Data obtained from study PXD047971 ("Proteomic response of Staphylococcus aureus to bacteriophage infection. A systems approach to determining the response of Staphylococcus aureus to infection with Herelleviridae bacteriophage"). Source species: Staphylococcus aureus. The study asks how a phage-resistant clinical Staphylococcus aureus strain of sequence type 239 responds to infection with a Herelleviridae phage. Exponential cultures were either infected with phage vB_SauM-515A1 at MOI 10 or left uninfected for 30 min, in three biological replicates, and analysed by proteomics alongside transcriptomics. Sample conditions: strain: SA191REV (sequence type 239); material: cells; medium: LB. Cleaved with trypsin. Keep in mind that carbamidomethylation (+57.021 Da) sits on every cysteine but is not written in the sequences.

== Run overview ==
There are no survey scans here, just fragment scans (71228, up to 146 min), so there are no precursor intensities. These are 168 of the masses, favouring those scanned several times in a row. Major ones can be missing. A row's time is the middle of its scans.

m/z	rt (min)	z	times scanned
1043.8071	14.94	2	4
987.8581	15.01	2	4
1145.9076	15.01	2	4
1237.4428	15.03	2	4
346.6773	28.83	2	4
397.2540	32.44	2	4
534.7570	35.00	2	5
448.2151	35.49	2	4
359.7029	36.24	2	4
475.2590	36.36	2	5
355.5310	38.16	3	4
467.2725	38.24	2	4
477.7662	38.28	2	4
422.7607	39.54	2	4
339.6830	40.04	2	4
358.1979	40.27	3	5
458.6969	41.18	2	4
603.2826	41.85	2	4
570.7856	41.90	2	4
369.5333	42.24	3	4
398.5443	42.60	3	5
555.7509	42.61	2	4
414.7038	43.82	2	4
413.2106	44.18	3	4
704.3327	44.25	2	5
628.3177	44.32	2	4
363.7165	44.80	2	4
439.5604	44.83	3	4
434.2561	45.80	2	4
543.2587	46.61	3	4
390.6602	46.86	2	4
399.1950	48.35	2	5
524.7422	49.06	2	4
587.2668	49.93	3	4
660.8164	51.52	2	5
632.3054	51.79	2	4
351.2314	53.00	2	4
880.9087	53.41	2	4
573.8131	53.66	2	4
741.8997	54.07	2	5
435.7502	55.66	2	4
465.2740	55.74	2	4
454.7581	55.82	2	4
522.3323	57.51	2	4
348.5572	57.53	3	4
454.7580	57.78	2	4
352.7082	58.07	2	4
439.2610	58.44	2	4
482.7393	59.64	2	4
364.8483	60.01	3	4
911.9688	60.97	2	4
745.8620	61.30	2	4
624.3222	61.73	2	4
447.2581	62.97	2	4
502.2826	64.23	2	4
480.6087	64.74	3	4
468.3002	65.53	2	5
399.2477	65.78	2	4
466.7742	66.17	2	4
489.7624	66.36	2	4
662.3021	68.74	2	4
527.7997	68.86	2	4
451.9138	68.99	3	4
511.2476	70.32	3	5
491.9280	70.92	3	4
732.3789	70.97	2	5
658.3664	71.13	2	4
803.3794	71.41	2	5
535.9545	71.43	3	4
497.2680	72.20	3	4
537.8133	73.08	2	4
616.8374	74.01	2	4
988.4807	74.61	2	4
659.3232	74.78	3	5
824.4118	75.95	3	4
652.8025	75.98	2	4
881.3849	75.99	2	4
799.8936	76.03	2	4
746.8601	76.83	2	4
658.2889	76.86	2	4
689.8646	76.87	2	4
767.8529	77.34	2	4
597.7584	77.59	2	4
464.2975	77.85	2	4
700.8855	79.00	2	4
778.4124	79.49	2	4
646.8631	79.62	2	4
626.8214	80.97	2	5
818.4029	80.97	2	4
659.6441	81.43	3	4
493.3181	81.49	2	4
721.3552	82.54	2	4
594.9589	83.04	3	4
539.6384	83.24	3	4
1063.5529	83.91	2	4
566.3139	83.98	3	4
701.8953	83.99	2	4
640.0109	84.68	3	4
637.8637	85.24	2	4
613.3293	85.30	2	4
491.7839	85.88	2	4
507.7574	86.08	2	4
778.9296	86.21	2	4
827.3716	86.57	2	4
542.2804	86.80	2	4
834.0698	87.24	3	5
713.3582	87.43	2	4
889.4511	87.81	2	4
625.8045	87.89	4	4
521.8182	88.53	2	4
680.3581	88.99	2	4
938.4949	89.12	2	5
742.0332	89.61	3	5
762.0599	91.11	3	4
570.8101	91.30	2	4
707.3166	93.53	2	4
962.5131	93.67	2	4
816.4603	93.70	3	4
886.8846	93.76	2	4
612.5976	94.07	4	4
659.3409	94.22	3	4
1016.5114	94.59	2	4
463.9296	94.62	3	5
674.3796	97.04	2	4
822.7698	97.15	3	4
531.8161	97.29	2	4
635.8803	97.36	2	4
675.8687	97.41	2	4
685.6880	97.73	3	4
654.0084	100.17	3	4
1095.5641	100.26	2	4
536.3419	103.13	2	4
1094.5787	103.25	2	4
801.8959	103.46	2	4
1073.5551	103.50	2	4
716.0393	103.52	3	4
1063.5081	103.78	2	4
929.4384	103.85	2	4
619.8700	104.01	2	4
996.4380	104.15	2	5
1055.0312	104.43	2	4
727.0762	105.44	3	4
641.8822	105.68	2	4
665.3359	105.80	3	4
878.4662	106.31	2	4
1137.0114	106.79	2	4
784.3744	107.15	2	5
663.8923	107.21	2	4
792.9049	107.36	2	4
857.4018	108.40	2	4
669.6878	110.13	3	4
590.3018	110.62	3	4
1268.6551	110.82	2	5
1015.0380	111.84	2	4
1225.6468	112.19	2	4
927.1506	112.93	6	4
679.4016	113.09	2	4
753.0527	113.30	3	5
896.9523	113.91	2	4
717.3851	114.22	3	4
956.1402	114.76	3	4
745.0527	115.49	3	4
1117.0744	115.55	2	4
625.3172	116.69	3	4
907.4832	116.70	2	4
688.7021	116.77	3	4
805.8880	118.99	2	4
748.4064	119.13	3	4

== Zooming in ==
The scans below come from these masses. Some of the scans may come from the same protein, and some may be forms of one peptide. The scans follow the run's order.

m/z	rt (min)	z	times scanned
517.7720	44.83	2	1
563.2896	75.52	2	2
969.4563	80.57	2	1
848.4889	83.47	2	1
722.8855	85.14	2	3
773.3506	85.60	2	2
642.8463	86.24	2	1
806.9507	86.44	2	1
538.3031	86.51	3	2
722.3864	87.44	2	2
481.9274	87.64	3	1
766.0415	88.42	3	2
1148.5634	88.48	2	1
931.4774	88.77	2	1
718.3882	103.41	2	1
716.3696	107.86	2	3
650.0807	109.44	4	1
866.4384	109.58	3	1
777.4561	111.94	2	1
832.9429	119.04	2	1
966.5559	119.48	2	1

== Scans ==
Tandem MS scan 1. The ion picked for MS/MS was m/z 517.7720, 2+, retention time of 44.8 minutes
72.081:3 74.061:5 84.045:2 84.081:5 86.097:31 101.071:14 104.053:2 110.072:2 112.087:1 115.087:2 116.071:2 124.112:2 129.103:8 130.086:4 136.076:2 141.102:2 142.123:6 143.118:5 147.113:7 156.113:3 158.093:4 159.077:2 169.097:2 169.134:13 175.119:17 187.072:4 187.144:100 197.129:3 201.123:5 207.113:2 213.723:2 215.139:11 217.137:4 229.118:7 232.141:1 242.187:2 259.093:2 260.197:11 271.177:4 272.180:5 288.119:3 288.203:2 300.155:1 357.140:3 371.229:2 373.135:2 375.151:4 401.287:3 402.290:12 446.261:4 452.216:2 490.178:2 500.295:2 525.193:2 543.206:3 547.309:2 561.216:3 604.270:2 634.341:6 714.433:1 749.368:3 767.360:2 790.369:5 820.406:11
Peak annotations:
y1 +K	147.113
y2 +I	260.197
y4 +GE	446.261
y5 +T	547.309
y6 +S	634.341
y7 +D	749.368
y8 +A	820.406
b2 +TI	215.139
y1-H2O	129.103
y1-NH3	130.086
y2-H2O	242.187
y3-H2O	371.229
b2-H2O	197.129
a1	74.061
a2	187.144
int. TG	159.077
int. AD	187.072
int. TGE	288.119
int. IAD	300.155
int. ADST	375.151
Imm-E-H2O	84.045
Imm-K-NH3	84.081
Imm-L/I	86.097
Proposed peptide: TIADSTGEIK (almost certain)
Protein: Uncharacterized protein (BN1321_170009, A0A0D1H2Z4)

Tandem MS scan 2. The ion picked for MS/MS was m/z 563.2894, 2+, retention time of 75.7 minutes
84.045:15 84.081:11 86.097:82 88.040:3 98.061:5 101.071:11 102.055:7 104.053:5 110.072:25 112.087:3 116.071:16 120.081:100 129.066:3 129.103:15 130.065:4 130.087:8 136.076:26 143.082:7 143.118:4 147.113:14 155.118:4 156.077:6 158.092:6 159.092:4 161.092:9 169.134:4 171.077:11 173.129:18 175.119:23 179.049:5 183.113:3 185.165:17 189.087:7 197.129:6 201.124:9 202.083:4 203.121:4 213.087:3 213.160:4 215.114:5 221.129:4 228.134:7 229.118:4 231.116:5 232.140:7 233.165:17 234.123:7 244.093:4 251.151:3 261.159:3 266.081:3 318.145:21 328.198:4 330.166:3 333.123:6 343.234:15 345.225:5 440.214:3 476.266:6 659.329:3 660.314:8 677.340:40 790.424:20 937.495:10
Peak annotations:
y1 +R	175.119
y2 +G	232.140
y3 +I	345.225
y4 +M	476.266
y6 +NS	677.340
y7 +I	790.424
y8 +F	937.495
b2 +ST	189.087
y1-NH3	158.092
y2-NH3	215.114
y3-NH3	328.198
y6-H2O	659.329
y6-NH3	660.314
y6-H2O++	330.166
b2-H2O	171.077
b3-H2O	318.145
a2	161.092
int. NS	202.083
int. IN	228.134
int. FI-CO	233.165
int. FI	261.159
int. NSM	333.123
Imm-L/I	86.097
Imm-M	104.053
Imm-R-NH3	112.087
Imm-F	120.081
Proposed peptide: STFINSMIGR (almost certain)
Protein: Probable GTP-binding protein EngB (engB, P64070)

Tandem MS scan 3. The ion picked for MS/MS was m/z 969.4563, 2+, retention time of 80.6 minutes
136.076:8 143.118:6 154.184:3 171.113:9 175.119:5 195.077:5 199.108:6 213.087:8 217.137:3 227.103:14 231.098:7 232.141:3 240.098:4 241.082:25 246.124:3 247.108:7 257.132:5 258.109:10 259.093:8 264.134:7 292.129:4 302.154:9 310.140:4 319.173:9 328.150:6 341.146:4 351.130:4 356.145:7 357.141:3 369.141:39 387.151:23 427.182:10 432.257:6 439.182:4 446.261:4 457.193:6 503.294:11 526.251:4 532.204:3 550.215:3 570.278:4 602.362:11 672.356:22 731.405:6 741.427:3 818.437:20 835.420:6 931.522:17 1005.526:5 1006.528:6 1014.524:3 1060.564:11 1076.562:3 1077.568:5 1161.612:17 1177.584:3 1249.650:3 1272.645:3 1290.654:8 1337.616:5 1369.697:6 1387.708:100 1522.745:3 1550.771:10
Peak annotations:
y1 +R	175.119
y2 +G	232.141
y3 +S	319.173
y4 +L	432.257
y5 +A	503.294
y6 +V	602.362
y7 +E	731.405
y8 +S	818.437
y9 +L	931.522
y10 +E	1060.564
y11 +T	1161.612
y12 +E	1290.654
y13 +P	1387.708
y14 +Y	1550.771
b2 +EE	259.093
b3 +Q	387.151
b4 +Y	550.215
y12-H2O	1272.645
y13-H2O	1369.697
b2-H2O	241.082
b3-H2O	369.141
b4-H2O	532.204
a2	231.098
int. VA-CO	143.118
int. VA	171.113
int. PE-CO	199.108
int. PE	227.103
int. EQ-H2O	240.098
int. EQ	258.109
int. QY-CO	264.134
int. QY	292.129
int. PET-H2O	310.140
int. PET	328.150
int. PETE	457.193
int. PETEL	570.278
Imm-Y	136.076
Proposed peptide: EEQYPETELSEVALSGR at M+1 (highly likely)
Protein: Probable GTP-binding protein EngB (engB, P64070)

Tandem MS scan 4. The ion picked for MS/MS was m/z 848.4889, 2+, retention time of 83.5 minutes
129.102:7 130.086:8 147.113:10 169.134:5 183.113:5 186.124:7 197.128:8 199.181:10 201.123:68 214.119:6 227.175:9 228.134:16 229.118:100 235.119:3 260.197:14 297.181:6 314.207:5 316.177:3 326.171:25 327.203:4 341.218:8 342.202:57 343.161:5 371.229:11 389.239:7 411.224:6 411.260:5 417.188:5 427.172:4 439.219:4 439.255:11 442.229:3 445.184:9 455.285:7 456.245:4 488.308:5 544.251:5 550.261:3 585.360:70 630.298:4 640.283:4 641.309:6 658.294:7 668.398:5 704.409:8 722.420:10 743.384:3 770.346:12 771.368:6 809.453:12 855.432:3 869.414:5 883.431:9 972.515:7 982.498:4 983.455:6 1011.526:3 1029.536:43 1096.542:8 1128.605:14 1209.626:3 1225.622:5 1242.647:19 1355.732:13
Peak annotations: no ion series assigned
Proposed peptide: no confident match
Several fragments fit a peptide of similar m/z: DLILNVGYSHPVEIK (2+), giving y1 147.113, b2 229.118, y2 260.197, b3 342.202, y3 389.239, b4 455.285, y4 488.308, y5 585.360, b6 668.398, y6 722.420, y7 809.453, y8 972.515, y9 1029.536, y10 1128.605, b11 1209.626, y11 1242.647, y12 1355.732

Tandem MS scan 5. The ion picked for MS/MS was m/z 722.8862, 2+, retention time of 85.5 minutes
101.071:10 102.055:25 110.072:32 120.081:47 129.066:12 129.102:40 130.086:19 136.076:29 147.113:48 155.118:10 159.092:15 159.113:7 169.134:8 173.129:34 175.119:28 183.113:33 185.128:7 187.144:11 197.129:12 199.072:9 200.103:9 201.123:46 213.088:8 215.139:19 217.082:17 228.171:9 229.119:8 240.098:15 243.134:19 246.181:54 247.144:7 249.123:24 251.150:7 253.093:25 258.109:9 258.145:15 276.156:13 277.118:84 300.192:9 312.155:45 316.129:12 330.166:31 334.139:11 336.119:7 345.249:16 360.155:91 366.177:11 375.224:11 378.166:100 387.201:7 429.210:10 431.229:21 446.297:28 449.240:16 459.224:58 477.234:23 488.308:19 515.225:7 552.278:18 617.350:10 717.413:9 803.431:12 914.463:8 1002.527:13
Peak annotations:
y1 +K	147.113
y2 +E	276.156
y3 +V	375.224
y4 +L	488.308
y5 +E	617.350
y6 +W	803.431
y8 +AQ	1002.527
b2 +LS	201.123
b3 +E	330.166
y1-H2O	129.102
y1-NH3	130.086
y2-H2O	258.145
y7-NH3	914.463
b2-H2O	183.113
b3-H2O	312.155
a2	173.129
int. AQWE	515.225
Imm-Q	101.071
Imm-E	102.055
Imm-W	159.092
Proposed peptide: LSELAQWELVEK (almost certain)
Protein: HTH hxlR-type domain-containing protein (SAV2123, A0A0H3JWI0)

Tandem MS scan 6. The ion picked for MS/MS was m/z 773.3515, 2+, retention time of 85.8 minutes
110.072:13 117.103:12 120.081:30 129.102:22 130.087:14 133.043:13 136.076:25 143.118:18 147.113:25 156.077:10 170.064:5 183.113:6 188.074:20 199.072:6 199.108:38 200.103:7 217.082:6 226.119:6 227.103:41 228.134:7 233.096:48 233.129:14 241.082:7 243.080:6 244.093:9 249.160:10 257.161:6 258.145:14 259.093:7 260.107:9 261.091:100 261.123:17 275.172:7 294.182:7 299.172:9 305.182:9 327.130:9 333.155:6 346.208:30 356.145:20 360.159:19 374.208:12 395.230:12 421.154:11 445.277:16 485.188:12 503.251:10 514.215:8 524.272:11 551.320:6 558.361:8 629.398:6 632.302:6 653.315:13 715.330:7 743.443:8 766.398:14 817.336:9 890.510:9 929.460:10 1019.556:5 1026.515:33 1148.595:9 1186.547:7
Peak annotations:
y1 +K	147.113
y2 +F	294.182
y3 +T	395.230
y4 +E	524.272
y5 +E	653.315
y6 +L	766.398
y7 +Y	929.460
y8 +P	1026.515
y9 +C	1186.547
b2 +ME	261.091
b3 +V	360.159
y1-H2O	129.102
y1-NH3	130.087
b2-H2O	243.080
a2	233.096
int. PYL	374.208
int. CPY	421.154
int. PYLE	503.251
Imm-F	120.081
Imm-C(cam)	133.043
Imm-Y	136.076
Proposed peptide: MEVCPYLEETFK (almost certain)
Protein: HTH hxlR-type domain-containing protein (SAV2123, A0A0H3JWI0)

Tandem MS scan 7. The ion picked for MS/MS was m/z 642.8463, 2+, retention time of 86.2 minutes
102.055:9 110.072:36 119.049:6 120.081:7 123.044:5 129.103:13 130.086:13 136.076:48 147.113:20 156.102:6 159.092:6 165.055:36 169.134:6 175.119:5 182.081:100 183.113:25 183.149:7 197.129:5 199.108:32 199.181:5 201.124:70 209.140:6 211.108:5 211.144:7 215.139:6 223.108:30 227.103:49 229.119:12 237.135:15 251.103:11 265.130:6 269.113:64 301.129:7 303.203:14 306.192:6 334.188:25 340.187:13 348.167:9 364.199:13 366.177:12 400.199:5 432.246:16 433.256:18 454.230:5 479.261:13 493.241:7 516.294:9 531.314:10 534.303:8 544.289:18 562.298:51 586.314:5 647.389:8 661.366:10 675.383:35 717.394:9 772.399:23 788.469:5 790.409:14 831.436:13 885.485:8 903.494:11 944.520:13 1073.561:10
Peak annotations:
y1 +Y	182.081
y2 +S	269.113
b2 +EV	229.119
b5 +PVH	562.298
b6 +V	661.366
b7 +E	790.409
b8 +L	903.494
y2-H2O	251.103
b2-H2O	211.108
b5-H2O	544.289
b7-H2O	772.399
b8-H2O	885.485
a1	102.055
a2	201.124
a5	534.303
int. VP-CO	169.134
int. VP	197.129
int. VH-CO	209.140
int. VH	237.135
int. PVH	334.188
int. HVE-H2O	348.167
int. HVE	366.177
int. VPVH	433.256
int. HVEL	479.261
int. PVHVEL	675.383
Imm-H	110.072
Imm-Y	136.076
Proposed peptide: EVPVHVELISY (almost certain)
Protein: Uncharacterized protein (BN1321_170009, A0A0D1H2Z4)

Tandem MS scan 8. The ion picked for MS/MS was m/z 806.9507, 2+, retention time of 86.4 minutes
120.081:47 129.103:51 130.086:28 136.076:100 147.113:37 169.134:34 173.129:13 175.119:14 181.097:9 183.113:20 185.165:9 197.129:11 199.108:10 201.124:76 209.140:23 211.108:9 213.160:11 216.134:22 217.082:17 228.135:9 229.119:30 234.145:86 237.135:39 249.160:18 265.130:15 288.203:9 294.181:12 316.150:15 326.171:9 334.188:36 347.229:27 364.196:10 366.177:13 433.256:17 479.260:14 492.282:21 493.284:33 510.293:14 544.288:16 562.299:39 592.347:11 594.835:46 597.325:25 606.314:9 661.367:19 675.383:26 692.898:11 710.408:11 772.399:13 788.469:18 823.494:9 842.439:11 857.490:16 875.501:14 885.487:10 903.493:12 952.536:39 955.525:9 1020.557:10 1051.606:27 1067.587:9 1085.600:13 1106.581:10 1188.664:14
Against scan 7, the neutral mass is about 328.21 Da heavier. Shared peaks include that scan's b2, b5, b6 and b8. Moved by the same mass: scan 7's y1 to 510.293 (y4 here), y2 to 597.325 (y5 here).
Peak annotations:
y1 +K	147.113
y2 +S	234.145
y3 +I	347.229
y4 +Y	510.293
y5 +S	597.325
y6 +I	710.408
y7 +L	823.494
y8 +E	952.536
y9 +V	1051.606
y10 +H	1188.664
y10++	594.835
y12++ +PV	692.898
b2 +EV	229.119
b3 +P	326.171
b5 +VH	562.299
b6 +V	661.367
b8 +EL	903.493
y1-H2O	129.103
y1-NH3	130.086
y2-H2O	216.134
y4-H2O	492.282
b2-H2O	211.108
b5-H2O	544.288
b7-H2O	772.399
b8-H2O	885.487
b10-H2O	1085.600
a2	201.124
a8	875.501
int. VP-CO	169.134
int. VP	197.129
int. VH-CO	209.140
int. VH	237.135
int. PVH	334.188
int. HVE	366.177
int. VPVH	433.256
int. HVEL	479.260
int. PVHVEL	675.383
Imm-Y	136.076
Proposed peptide: EVPVHVELISYISK (almost certain)
Protein: Uncharacterized protein (BN1321_170009, A0A0D1H2Z4)

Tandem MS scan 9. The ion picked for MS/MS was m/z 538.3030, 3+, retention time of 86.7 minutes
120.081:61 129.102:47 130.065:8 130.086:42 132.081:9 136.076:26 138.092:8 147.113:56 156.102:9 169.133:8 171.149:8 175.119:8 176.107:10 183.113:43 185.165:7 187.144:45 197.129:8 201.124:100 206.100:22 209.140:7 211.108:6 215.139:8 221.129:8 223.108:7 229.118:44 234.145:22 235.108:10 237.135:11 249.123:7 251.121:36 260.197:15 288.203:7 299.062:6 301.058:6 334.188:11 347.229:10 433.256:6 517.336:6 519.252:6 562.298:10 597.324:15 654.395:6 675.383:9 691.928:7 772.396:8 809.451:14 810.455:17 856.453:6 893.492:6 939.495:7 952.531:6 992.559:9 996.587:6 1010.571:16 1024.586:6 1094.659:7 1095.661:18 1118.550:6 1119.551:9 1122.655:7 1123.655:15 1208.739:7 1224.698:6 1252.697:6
The same neutral mass as scan 8, at another charge and at about the same time. The peaks in common include scan 8's b2, b5, y1, y2, y3, y5 and y8.
Peak annotations:
y1 +K	147.113
y2 +S	234.145
y3 +I	347.229
y5 +SY	597.324
y8 +ELI	952.531
b2 +EV	229.118
b5 +PVH	562.298
y1-H2O	129.102
y1-NH3	130.086
b2-H2O	211.108
b7-H2O	772.396
a2	201.124
int. PVH	334.188
int. VPVH	433.256
int. PVHVEL	675.383
Imm-Y	136.076
Proposed peptide: EVPVHVELISYISK (almost certain)
Protein: Uncharacterized protein (BN1321_170009, A0A0D1H2Z4)
Probable second peptide in the scan: MFTIDFSDHTGLVK (3+), giving y5 517.336, y6 654.395, y8 856.453, y10 1118.550

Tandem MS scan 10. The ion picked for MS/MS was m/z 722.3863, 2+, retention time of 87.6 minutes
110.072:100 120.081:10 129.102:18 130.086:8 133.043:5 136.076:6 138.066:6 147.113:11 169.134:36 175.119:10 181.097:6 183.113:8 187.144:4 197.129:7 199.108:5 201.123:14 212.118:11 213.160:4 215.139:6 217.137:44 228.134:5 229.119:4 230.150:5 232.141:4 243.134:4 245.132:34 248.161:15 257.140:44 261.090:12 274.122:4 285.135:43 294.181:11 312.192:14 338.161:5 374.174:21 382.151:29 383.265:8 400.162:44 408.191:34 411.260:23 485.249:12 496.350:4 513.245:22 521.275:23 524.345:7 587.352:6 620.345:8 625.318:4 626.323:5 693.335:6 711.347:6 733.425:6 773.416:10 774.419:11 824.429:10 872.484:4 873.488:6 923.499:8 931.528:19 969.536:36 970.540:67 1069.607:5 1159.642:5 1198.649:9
Peak annotations:
y1 +K	147.113
y2 +T	248.161
y3 +C	408.191
y4 +I	521.275
y5 +V	620.345
y6 +L	733.425
y8 +PT	931.528
y10 +DI	1159.642
b2 +HF	285.135
b3 +D	400.162
b4 +I	513.245
b6 +PT	711.347
b7 +L	824.429
b8 +V	923.499
y1-H2O	129.102
y1-NH3	130.086
y2-H2O	230.150
b3-H2O	382.151
b6-H2O	693.335
a2	257.140
a4	485.249
int. PT-H2O	181.097
int. TL-CO	187.144
int. TL-H2O	197.129
int. PT	199.108
int. DI-CO	201.123
int. LV	213.160
int. TL	215.139
int. DI	229.119
int. IC	274.122
int. IPT-H2O	294.181
int. IPT	312.192
int. PTLV	411.260
int. PTLVI	524.345
Imm-H	110.072
Imm-F	120.081
Imm-C(cam)	133.043
Proposed peptide: HFDIPTLVICTK (almost certain)
Protein: Probable GTP-binding protein EngB (engB, P64070)

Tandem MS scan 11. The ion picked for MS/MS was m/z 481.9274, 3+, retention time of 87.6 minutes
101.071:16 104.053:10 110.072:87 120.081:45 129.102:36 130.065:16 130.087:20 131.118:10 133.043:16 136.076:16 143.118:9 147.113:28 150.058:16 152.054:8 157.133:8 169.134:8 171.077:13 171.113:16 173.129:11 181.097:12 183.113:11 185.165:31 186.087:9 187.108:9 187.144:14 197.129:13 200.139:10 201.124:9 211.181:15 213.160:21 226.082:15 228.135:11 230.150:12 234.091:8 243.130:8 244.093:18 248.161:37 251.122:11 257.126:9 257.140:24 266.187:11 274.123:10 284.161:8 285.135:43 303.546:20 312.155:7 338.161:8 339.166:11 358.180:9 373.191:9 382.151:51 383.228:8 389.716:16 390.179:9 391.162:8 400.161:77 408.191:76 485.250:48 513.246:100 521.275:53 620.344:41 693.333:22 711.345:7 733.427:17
The same neutral mass as scan 10, at another charge and at about the same time. Shared peaks include that scan's b4, b6, y1, y2, y3, y4, y5 and y6.
Peak annotations:
y1 +K	147.113
y2 +T	248.161
y3 +C	408.191
y4 +I	521.275
y5 +V	620.344
y6 +L	733.427
b2 +HF	285.135
b3 +D	400.161
b4 +I	513.246
b4++	257.126
b6 +PT	711.345
y1-H2O	129.102
y1-NH3	130.087
y2-H2O	230.150
y3-H2O	390.179
y3-NH3	391.162
b3-H2O	382.151
b6-H2O	693.333
a2	257.140
a4	485.250
int. LV-CO	185.165
int. LV	213.160
int. IC	274.123
int. VIC	373.191
Imm-H	110.072
Imm-F	120.081
Imm-C(cam)	133.043
Proposed peptide: HFDIPTLVICTK (almost certain)
Protein: Probable GTP-binding protein EngB (engB, P64070)

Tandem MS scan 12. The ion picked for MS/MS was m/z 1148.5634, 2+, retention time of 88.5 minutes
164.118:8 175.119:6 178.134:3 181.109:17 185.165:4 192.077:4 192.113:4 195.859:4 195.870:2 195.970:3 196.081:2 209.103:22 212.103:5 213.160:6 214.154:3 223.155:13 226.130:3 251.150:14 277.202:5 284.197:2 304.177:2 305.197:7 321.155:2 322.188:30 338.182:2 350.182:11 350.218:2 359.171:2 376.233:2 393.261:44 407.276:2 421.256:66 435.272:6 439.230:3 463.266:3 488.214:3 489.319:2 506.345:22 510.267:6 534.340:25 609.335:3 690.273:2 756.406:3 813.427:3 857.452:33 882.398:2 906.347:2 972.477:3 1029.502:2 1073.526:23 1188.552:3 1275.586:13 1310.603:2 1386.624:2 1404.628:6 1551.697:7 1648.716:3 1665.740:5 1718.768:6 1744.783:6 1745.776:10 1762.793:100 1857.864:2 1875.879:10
Peak annotations:
y1 +R	175.119
y2 +Y	338.182
y3 +T	439.230
y4 +A	510.267
y5 +V	609.335
y6 +F	756.406
y7 +T	857.452
y8 +D	972.477
y9 +T	1073.526
y10 +D	1188.552
y11 +S	1275.586
y12 +E	1404.628
y13 +F	1551.697
y14 +N	1665.740
y15 +P	1762.793
y16 +L	1875.879
b2 +VI	213.160
b3 +A	284.197
b4 +H	421.256
b5 +L	534.340
y2-NH3	321.155
y12-H2O	1386.624
y14-NH3	1648.716
y15-H2O	1744.783
y15-NH3	1745.776
y16-H2O	1857.864
a2	185.165
a4	393.261
a5	506.345
int. AH-CO	181.109
int. AH	209.103
int. PN	212.103
int. HL-CO	223.155
int. HL	251.150
int. IAH	322.188
int. PNF	359.171
int. IAHL	435.272
int. PNFE	488.214
int. PNFESD	690.273
Proposed peptide: VIAHLPNFESDTDTFVATYR (almost certain)
Protein: Uncharacterized protein (BN1321_170009, A0A0D1H2Z4)

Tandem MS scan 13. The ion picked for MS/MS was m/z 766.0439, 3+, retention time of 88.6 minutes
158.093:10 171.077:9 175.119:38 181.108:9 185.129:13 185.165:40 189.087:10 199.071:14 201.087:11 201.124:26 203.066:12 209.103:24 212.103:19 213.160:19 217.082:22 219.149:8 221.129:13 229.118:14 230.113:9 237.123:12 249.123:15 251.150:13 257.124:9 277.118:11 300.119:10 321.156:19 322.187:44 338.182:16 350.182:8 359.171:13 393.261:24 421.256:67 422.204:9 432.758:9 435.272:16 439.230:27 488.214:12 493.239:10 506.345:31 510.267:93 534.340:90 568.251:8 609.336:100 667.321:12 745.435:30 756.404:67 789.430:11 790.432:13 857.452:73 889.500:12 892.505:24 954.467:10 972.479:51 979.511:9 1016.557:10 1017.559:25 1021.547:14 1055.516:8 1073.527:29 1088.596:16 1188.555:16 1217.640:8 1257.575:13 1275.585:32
Same neutral mass as scan 12, at another charge and at about the same time. Shared peaks include scan 12's y4, y5, y6, y7, y8, y9, y10 and y11.
Peak annotations:
y1 +R	175.119
y2 +Y	338.182
y3 +T	439.230
y4 +A	510.267
y5 +V	609.336
y6 +F	756.404
y7 +T	857.452
y8 +D	972.479
y9 +T	1073.527
y10 +D	1188.555
y11 +S	1275.585
b2 +VI	213.160
b4 +AH	421.256
b5 +L	534.340
b7 +PN	745.435
b8 +F	892.505
b9 +E	1021.547
y1-NH3	158.093
y2-NH3	321.156
y3-NH3	422.204
y4-NH3	493.239
y8-H2O	954.467
y9-H2O	1055.516
y11-H2O	1257.575
a2	185.165
a4	393.261
a5	506.345
int. AH-CO	181.108
int. IA	185.129
int. ES-CO	189.087
int. ES-H2O	199.071
int. SD	203.066
int. AH	209.103
int. PN	212.103
int. ES	217.082
int. TF-CO	221.129
int. TF	249.123
int. HL	251.150
int. FE	277.118
int. IAH	322.187
int. PNF	359.171
int. IAHL	435.272
int. PNFE	488.214
Proposed peptide: VIAHLPNFESDTDTFVATYR (almost certain)
Protein: Uncharacterized protein (BN1321_170009, A0A0D1H2Z4)

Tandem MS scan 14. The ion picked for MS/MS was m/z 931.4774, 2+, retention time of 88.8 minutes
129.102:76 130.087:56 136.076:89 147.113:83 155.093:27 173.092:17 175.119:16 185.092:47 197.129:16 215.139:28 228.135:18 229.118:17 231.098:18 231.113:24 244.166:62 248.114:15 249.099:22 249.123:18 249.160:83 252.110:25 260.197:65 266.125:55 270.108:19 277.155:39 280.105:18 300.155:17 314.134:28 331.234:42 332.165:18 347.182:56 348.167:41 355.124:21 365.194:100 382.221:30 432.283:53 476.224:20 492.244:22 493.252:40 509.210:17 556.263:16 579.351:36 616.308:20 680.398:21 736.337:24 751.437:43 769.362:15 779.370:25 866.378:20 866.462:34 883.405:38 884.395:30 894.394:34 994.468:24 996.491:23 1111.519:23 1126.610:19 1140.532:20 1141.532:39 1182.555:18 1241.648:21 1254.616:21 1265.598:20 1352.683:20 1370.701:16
Peak annotations:
y1 +K	147.113
y2 +L	260.197
y3 +A	331.234
y4 +T	432.283
y5 +F	579.351
y6 +T	680.398
y7 +A	751.437
y8 +D	866.462
y10 +FI	1126.610
y11 +D	1241.648
b2 +LN	228.135
b3 +H	365.194
b4 +Q	493.252
b6 +QD	736.337
b7 +F	883.405
b8 +I	996.491
b9 +D	1111.519
b9++	556.263
b10 +A	1182.555
y1-H2O	129.102
y1-NH3	130.087
y12-NH3	1352.683
b3-H2O	347.182
b3-NH3	348.167
b4-NH3	476.224
b7-NH3	866.378
b11-H2O	1265.598
int. AT	173.092
int. ID	229.118
int. TF-H2O	231.113
int. TF	249.123
int. NH	252.110
int. HQ	266.125
int. IDA	300.155
int. HQQD	509.210
Proposed peptide: LNHQQDFIDATFTALK (almost certain)
Protein: Uncharacterized protein (BN1321_170009, A0A0D1H2Z4)

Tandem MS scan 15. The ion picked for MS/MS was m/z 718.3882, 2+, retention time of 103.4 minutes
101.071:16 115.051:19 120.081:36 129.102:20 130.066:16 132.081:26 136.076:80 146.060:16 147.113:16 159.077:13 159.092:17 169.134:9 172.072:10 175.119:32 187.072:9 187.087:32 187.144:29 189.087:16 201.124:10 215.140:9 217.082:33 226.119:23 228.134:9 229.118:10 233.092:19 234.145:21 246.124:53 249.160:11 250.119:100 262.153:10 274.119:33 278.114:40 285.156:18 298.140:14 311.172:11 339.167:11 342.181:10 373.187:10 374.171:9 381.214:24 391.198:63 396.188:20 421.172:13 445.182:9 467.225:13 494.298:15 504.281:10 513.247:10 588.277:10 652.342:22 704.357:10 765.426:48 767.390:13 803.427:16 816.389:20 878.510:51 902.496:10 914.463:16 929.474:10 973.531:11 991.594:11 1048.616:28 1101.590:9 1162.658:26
Peak annotations:
y1 +R	175.119
y2 +S	262.153
y5 +NYL	652.342
y6 +I	765.426
y7 +I	878.510
y8 +L	991.594
y9 +G	1048.616
y10 +N	1162.658
b2 +SW	274.119
b4 +NG	445.182
a2	246.124
int. NGL	285.156
int. INY	391.198
int. IINY	504.281
Imm-Y	136.076
Imm-W	159.092
Proposed peptide: SWNGLIINYLSR (almost certain)
Protein: HTH hxlR-type domain-containing protein (SAV2123, A0A0H3JWI0)

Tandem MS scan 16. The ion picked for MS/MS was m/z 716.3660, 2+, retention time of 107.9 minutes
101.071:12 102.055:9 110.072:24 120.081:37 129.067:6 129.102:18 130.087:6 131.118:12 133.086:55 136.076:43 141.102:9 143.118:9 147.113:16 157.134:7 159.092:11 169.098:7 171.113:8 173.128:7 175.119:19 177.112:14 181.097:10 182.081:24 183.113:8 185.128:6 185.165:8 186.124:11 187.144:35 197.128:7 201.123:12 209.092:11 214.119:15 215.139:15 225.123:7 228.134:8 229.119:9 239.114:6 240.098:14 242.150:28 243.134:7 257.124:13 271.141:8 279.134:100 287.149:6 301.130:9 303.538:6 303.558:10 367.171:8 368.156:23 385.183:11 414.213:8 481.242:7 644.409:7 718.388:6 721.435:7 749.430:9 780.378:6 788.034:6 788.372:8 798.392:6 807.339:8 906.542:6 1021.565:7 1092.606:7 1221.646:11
Peak annotations:
y1 +Y	182.081
y2 +P	279.134
b2 +QQ	257.124
b3 +Q	385.183
b6 +IWN	798.392
b2-H2O	239.114
b2-NH3	240.098
b3-H2O	367.171
b3-NH3	368.156
b4-NH3	481.242
b6-H2O	780.378
a1	101.071
int. IWN	414.213
Imm-E	102.055
Imm-Y	136.076
Imm-W	159.092
Proposed peptide: QQQIWNLIEPY (almost certain)
Protein: Probable GTP-binding protein EngB (engB, P64070)

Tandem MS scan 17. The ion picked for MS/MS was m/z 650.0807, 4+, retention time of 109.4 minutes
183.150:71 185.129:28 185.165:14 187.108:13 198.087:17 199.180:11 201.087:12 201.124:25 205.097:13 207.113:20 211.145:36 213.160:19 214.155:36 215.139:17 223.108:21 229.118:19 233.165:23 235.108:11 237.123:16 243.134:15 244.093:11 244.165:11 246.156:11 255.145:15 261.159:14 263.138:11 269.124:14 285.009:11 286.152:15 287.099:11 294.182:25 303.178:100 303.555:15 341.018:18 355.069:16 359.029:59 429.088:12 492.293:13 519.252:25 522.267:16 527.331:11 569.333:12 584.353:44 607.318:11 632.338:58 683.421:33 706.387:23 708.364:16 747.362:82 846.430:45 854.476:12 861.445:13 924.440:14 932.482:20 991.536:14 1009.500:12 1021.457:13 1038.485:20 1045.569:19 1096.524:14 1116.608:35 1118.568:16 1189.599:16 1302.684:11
Peak annotations:
y2 +QR	303.178
y4 +TD	519.252
y5 +L	632.338
y6 +D	747.362
y7 +V	846.430
y8 +Y	1009.500
y9 +S	1096.524
b2 +AL	185.129
b6	569.333
b7 +H	706.387
b10 +PIE	1045.569
b11 +A	1116.608
b12 +W	1302.684
y2-NH3	286.152
Proposed peptide: ALAEALHPIEAWAQSYVDLTDQR (almost certain)
Protein: HTH hxlR-type domain-containing protein (SAV2123, A0A0H3JWI0)

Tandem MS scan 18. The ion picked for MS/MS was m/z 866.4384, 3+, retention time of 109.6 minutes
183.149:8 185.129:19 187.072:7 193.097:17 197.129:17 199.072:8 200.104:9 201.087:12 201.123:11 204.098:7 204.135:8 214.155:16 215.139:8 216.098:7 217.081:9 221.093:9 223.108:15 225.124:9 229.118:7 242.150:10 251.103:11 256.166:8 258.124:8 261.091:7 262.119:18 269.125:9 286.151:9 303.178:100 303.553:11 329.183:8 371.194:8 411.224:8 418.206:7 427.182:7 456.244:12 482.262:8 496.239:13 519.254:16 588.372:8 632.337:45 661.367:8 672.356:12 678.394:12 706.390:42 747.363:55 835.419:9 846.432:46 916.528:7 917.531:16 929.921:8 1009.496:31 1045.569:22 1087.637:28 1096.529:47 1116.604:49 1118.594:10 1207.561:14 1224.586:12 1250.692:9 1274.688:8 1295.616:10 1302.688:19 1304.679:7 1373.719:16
Same neutral mass as scan 17, in a different charge state and at about the same time. Shared peaks include scan 17's b12, y2, y4, y5, y6, y7, y8 and y9.
Peak annotations:
y2 +QR	303.178
y3 +D	418.206
y4 +T	519.254
y5 +L	632.337
y6 +D	747.363
y7 +V	846.432
y8 +Y	1009.496
y9 +S	1096.529
y10 +Q	1224.586
y11 +A	1295.616
b2 +AL	185.129
b3 +A	256.166
b5 +EA	456.244
b7 +LH	706.390
b9 +PI	916.528
b10 +E	1045.569
b11 +A	1116.604
b12 +W	1302.688
b13 +A	1373.719
y2-NH3	286.151
y10-NH3	1207.561
a7	678.394
a12	1274.688
int. LT-H2O	197.129
int. TD-H2O	199.072
int. AQ	200.104
int. AE	201.087
int. DL-CO	201.123
int. LT	215.139
int. QS	216.098
int. TD	217.081
int. SY-CO	223.108
int. DL	229.118
int. SY	251.103
int. AW	258.124
int. PIEA	411.224
Proposed peptide: ALAEALHPIEAWAQSYVDLTDQR (almost certain)
Protein: HTH hxlR-type domain-containing protein (SAV2123, A0A0H3JWI0)

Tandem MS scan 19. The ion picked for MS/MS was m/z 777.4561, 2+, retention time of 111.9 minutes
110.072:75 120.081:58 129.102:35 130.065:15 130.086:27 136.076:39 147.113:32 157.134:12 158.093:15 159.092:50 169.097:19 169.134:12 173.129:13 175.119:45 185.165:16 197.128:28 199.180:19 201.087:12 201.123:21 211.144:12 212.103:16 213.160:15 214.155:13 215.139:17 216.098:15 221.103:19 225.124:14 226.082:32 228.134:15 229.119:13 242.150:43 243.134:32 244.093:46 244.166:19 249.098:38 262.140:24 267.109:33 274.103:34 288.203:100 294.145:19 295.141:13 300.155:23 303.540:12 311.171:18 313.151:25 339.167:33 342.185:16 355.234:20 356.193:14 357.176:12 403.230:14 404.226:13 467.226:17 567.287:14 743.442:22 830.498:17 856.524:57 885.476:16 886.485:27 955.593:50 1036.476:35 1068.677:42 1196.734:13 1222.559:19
Peak annotations:
y1 +R	175.119
y2 +L	288.203
y3 +D	403.230
y6 +QLV	743.442
y7 +I	856.524
y8 +V	955.593
y9 +L	1068.677
y10 +Q	1196.734
b2 +EN	244.093
b3 +L	357.176
y1-NH3	158.093
b2-H2O	226.082
b3-H2O	339.167
b4-H2O	467.226
a2	216.098
int. LQL	355.234
int. NLQ	356.193
Proposed peptide: ENLQLVIQLVDLR at M+1 (almost certain)
Protein: Probable GTP-binding protein EngB (engB, P64070)

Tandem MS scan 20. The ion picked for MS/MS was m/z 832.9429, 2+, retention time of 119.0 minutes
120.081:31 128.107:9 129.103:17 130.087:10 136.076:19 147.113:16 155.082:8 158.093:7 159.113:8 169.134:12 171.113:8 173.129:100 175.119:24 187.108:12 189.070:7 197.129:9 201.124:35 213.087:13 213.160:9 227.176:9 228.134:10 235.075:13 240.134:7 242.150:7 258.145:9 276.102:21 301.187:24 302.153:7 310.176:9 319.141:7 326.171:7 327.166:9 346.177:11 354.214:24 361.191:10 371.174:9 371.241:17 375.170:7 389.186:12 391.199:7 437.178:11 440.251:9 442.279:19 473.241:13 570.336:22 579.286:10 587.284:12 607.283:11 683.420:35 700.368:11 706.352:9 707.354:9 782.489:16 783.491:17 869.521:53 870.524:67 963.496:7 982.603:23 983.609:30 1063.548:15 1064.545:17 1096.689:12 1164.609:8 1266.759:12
Peak annotations: no ion series assigned
Proposed peptide: no reliable match

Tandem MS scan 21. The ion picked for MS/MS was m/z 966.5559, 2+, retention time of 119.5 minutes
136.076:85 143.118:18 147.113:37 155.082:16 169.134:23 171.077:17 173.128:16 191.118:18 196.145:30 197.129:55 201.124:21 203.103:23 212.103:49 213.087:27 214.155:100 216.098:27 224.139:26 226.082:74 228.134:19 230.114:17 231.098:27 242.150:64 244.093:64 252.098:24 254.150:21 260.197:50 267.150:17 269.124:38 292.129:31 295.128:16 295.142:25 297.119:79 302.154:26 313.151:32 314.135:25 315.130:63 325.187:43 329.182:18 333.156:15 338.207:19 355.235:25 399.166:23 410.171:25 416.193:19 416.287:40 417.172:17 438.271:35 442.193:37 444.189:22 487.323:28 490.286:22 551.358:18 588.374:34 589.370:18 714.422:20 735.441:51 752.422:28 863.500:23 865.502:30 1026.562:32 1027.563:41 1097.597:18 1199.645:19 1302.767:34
Peak annotations:
y1 +K	147.113
y4 +LTE	490.286
y6 +YV	752.422
y7 +I	865.502
y11	1302.767
b2 +QI	242.150
b3 +I	355.235
b2-H2O	224.139
b3-NH3	338.207
a2	214.155
int. PVQ	325.187
int. PVQI	438.271
int. PVQII	551.358
int. PVQIIY	714.422
Imm-Y	136.076
Proposed peptide: QIISTSPVQIIYVLTEK (highly likely)
Protein: HTH hxlR-type domain-containing protein (SAV2123, A0A0H3JWI0)
Probable second peptide in the scan: ENAFFDPNTEMGLTETAYQFTAGVLK (3+), giving b2 244.093, y2 260.197, b3 315.130, y4 416.287, y5 487.323, y6 588.374, y7 735.441, y8 863.500, y9 1026.562, y10 1097.597

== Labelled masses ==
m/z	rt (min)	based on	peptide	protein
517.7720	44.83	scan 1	TIADSTGEIK	Uncharacterized protein (A0A0D1H2Z4)
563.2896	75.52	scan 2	STFINSMIGR	engB
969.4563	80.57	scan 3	EEQYPETELSEVALSGR at M+1	engB
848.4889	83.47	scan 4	unassigned	-
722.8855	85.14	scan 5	LSELAQWELVEK	HTH hxlR-type domain-containing protein (A0A0H3JWI0)
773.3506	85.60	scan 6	MEVCPYLEETFK	HTH hxlR-type domain-containing protein (A0A0H3JWI0)
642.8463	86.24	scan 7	EVPVHVELISY	Uncharacterized protein (A0A0D1H2Z4)
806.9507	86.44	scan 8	EVPVHVELISYISK	Uncharacterized protein (A0A0D1H2Z4)
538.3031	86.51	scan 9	EVPVHVELISYISK	Uncharacterized protein (A0A0D1H2Z4)
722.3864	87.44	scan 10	HFDIPTLVICTK	engB
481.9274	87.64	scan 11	HFDIPTLVICTK	engB
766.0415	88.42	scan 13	VIAHLPNFESDTDTFVATYR	Uncharacterized protein (A0A0D1H2Z4)
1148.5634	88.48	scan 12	VIAHLPNFESDTDTFVATYR	Uncharacterized protein (A0A0D1H2Z4)
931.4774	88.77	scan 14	LNHQQDFIDATFTALK	Uncharacterized protein (A0A0D1H2Z4)
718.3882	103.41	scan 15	SWNGLIINYLSR	HTH hxlR-type domain-containing protein (A0A0H3JWI0)
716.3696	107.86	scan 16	QQQIWNLIEPY	engB
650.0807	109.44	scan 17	ALAEALHPIEAWAQSYVDLTDQR	HTH hxlR-type domain-containing protein (A0A0H3JWI0)
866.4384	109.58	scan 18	ALAEALHPIEAWAQSYVDLTDQR	HTH hxlR-type domain-containing protein (A0A0H3JWI0)
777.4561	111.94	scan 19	ENLQLVIQLVDLR at M+1	engB
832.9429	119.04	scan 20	unassigned	-
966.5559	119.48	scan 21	QIISTSPVQIIYVLTEK	HTH hxlR-type domain-containing protein (A0A0H3JWI0)

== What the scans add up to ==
- Scans 1, 7, 8, 9, 12, 13 and 14: 5 peptides of Uncharacterized protein (BN1321_170009, A0A0D1H2Z4). These scans cover residues 30-39, 41-76 and 84-97 of its 99 residues.
- Scans 2, 3, 10, 11, 16 and 19: 5 peptides of Probable GTP-binding protein EngB (engB, P64070). These scans cover residues 17-33, 39-48, 106-118, 134-145 and 184-194 of its 196 residues.
- Scans 5, 6, 15, 17, 18 and 21: 5 peptides of HTH hxlR-type domain-containing protein (SAV2123, A0A0H3JWI0). These scans cover residues 2-13, 18-29, 56-84 and 87-109 of its 112 residues.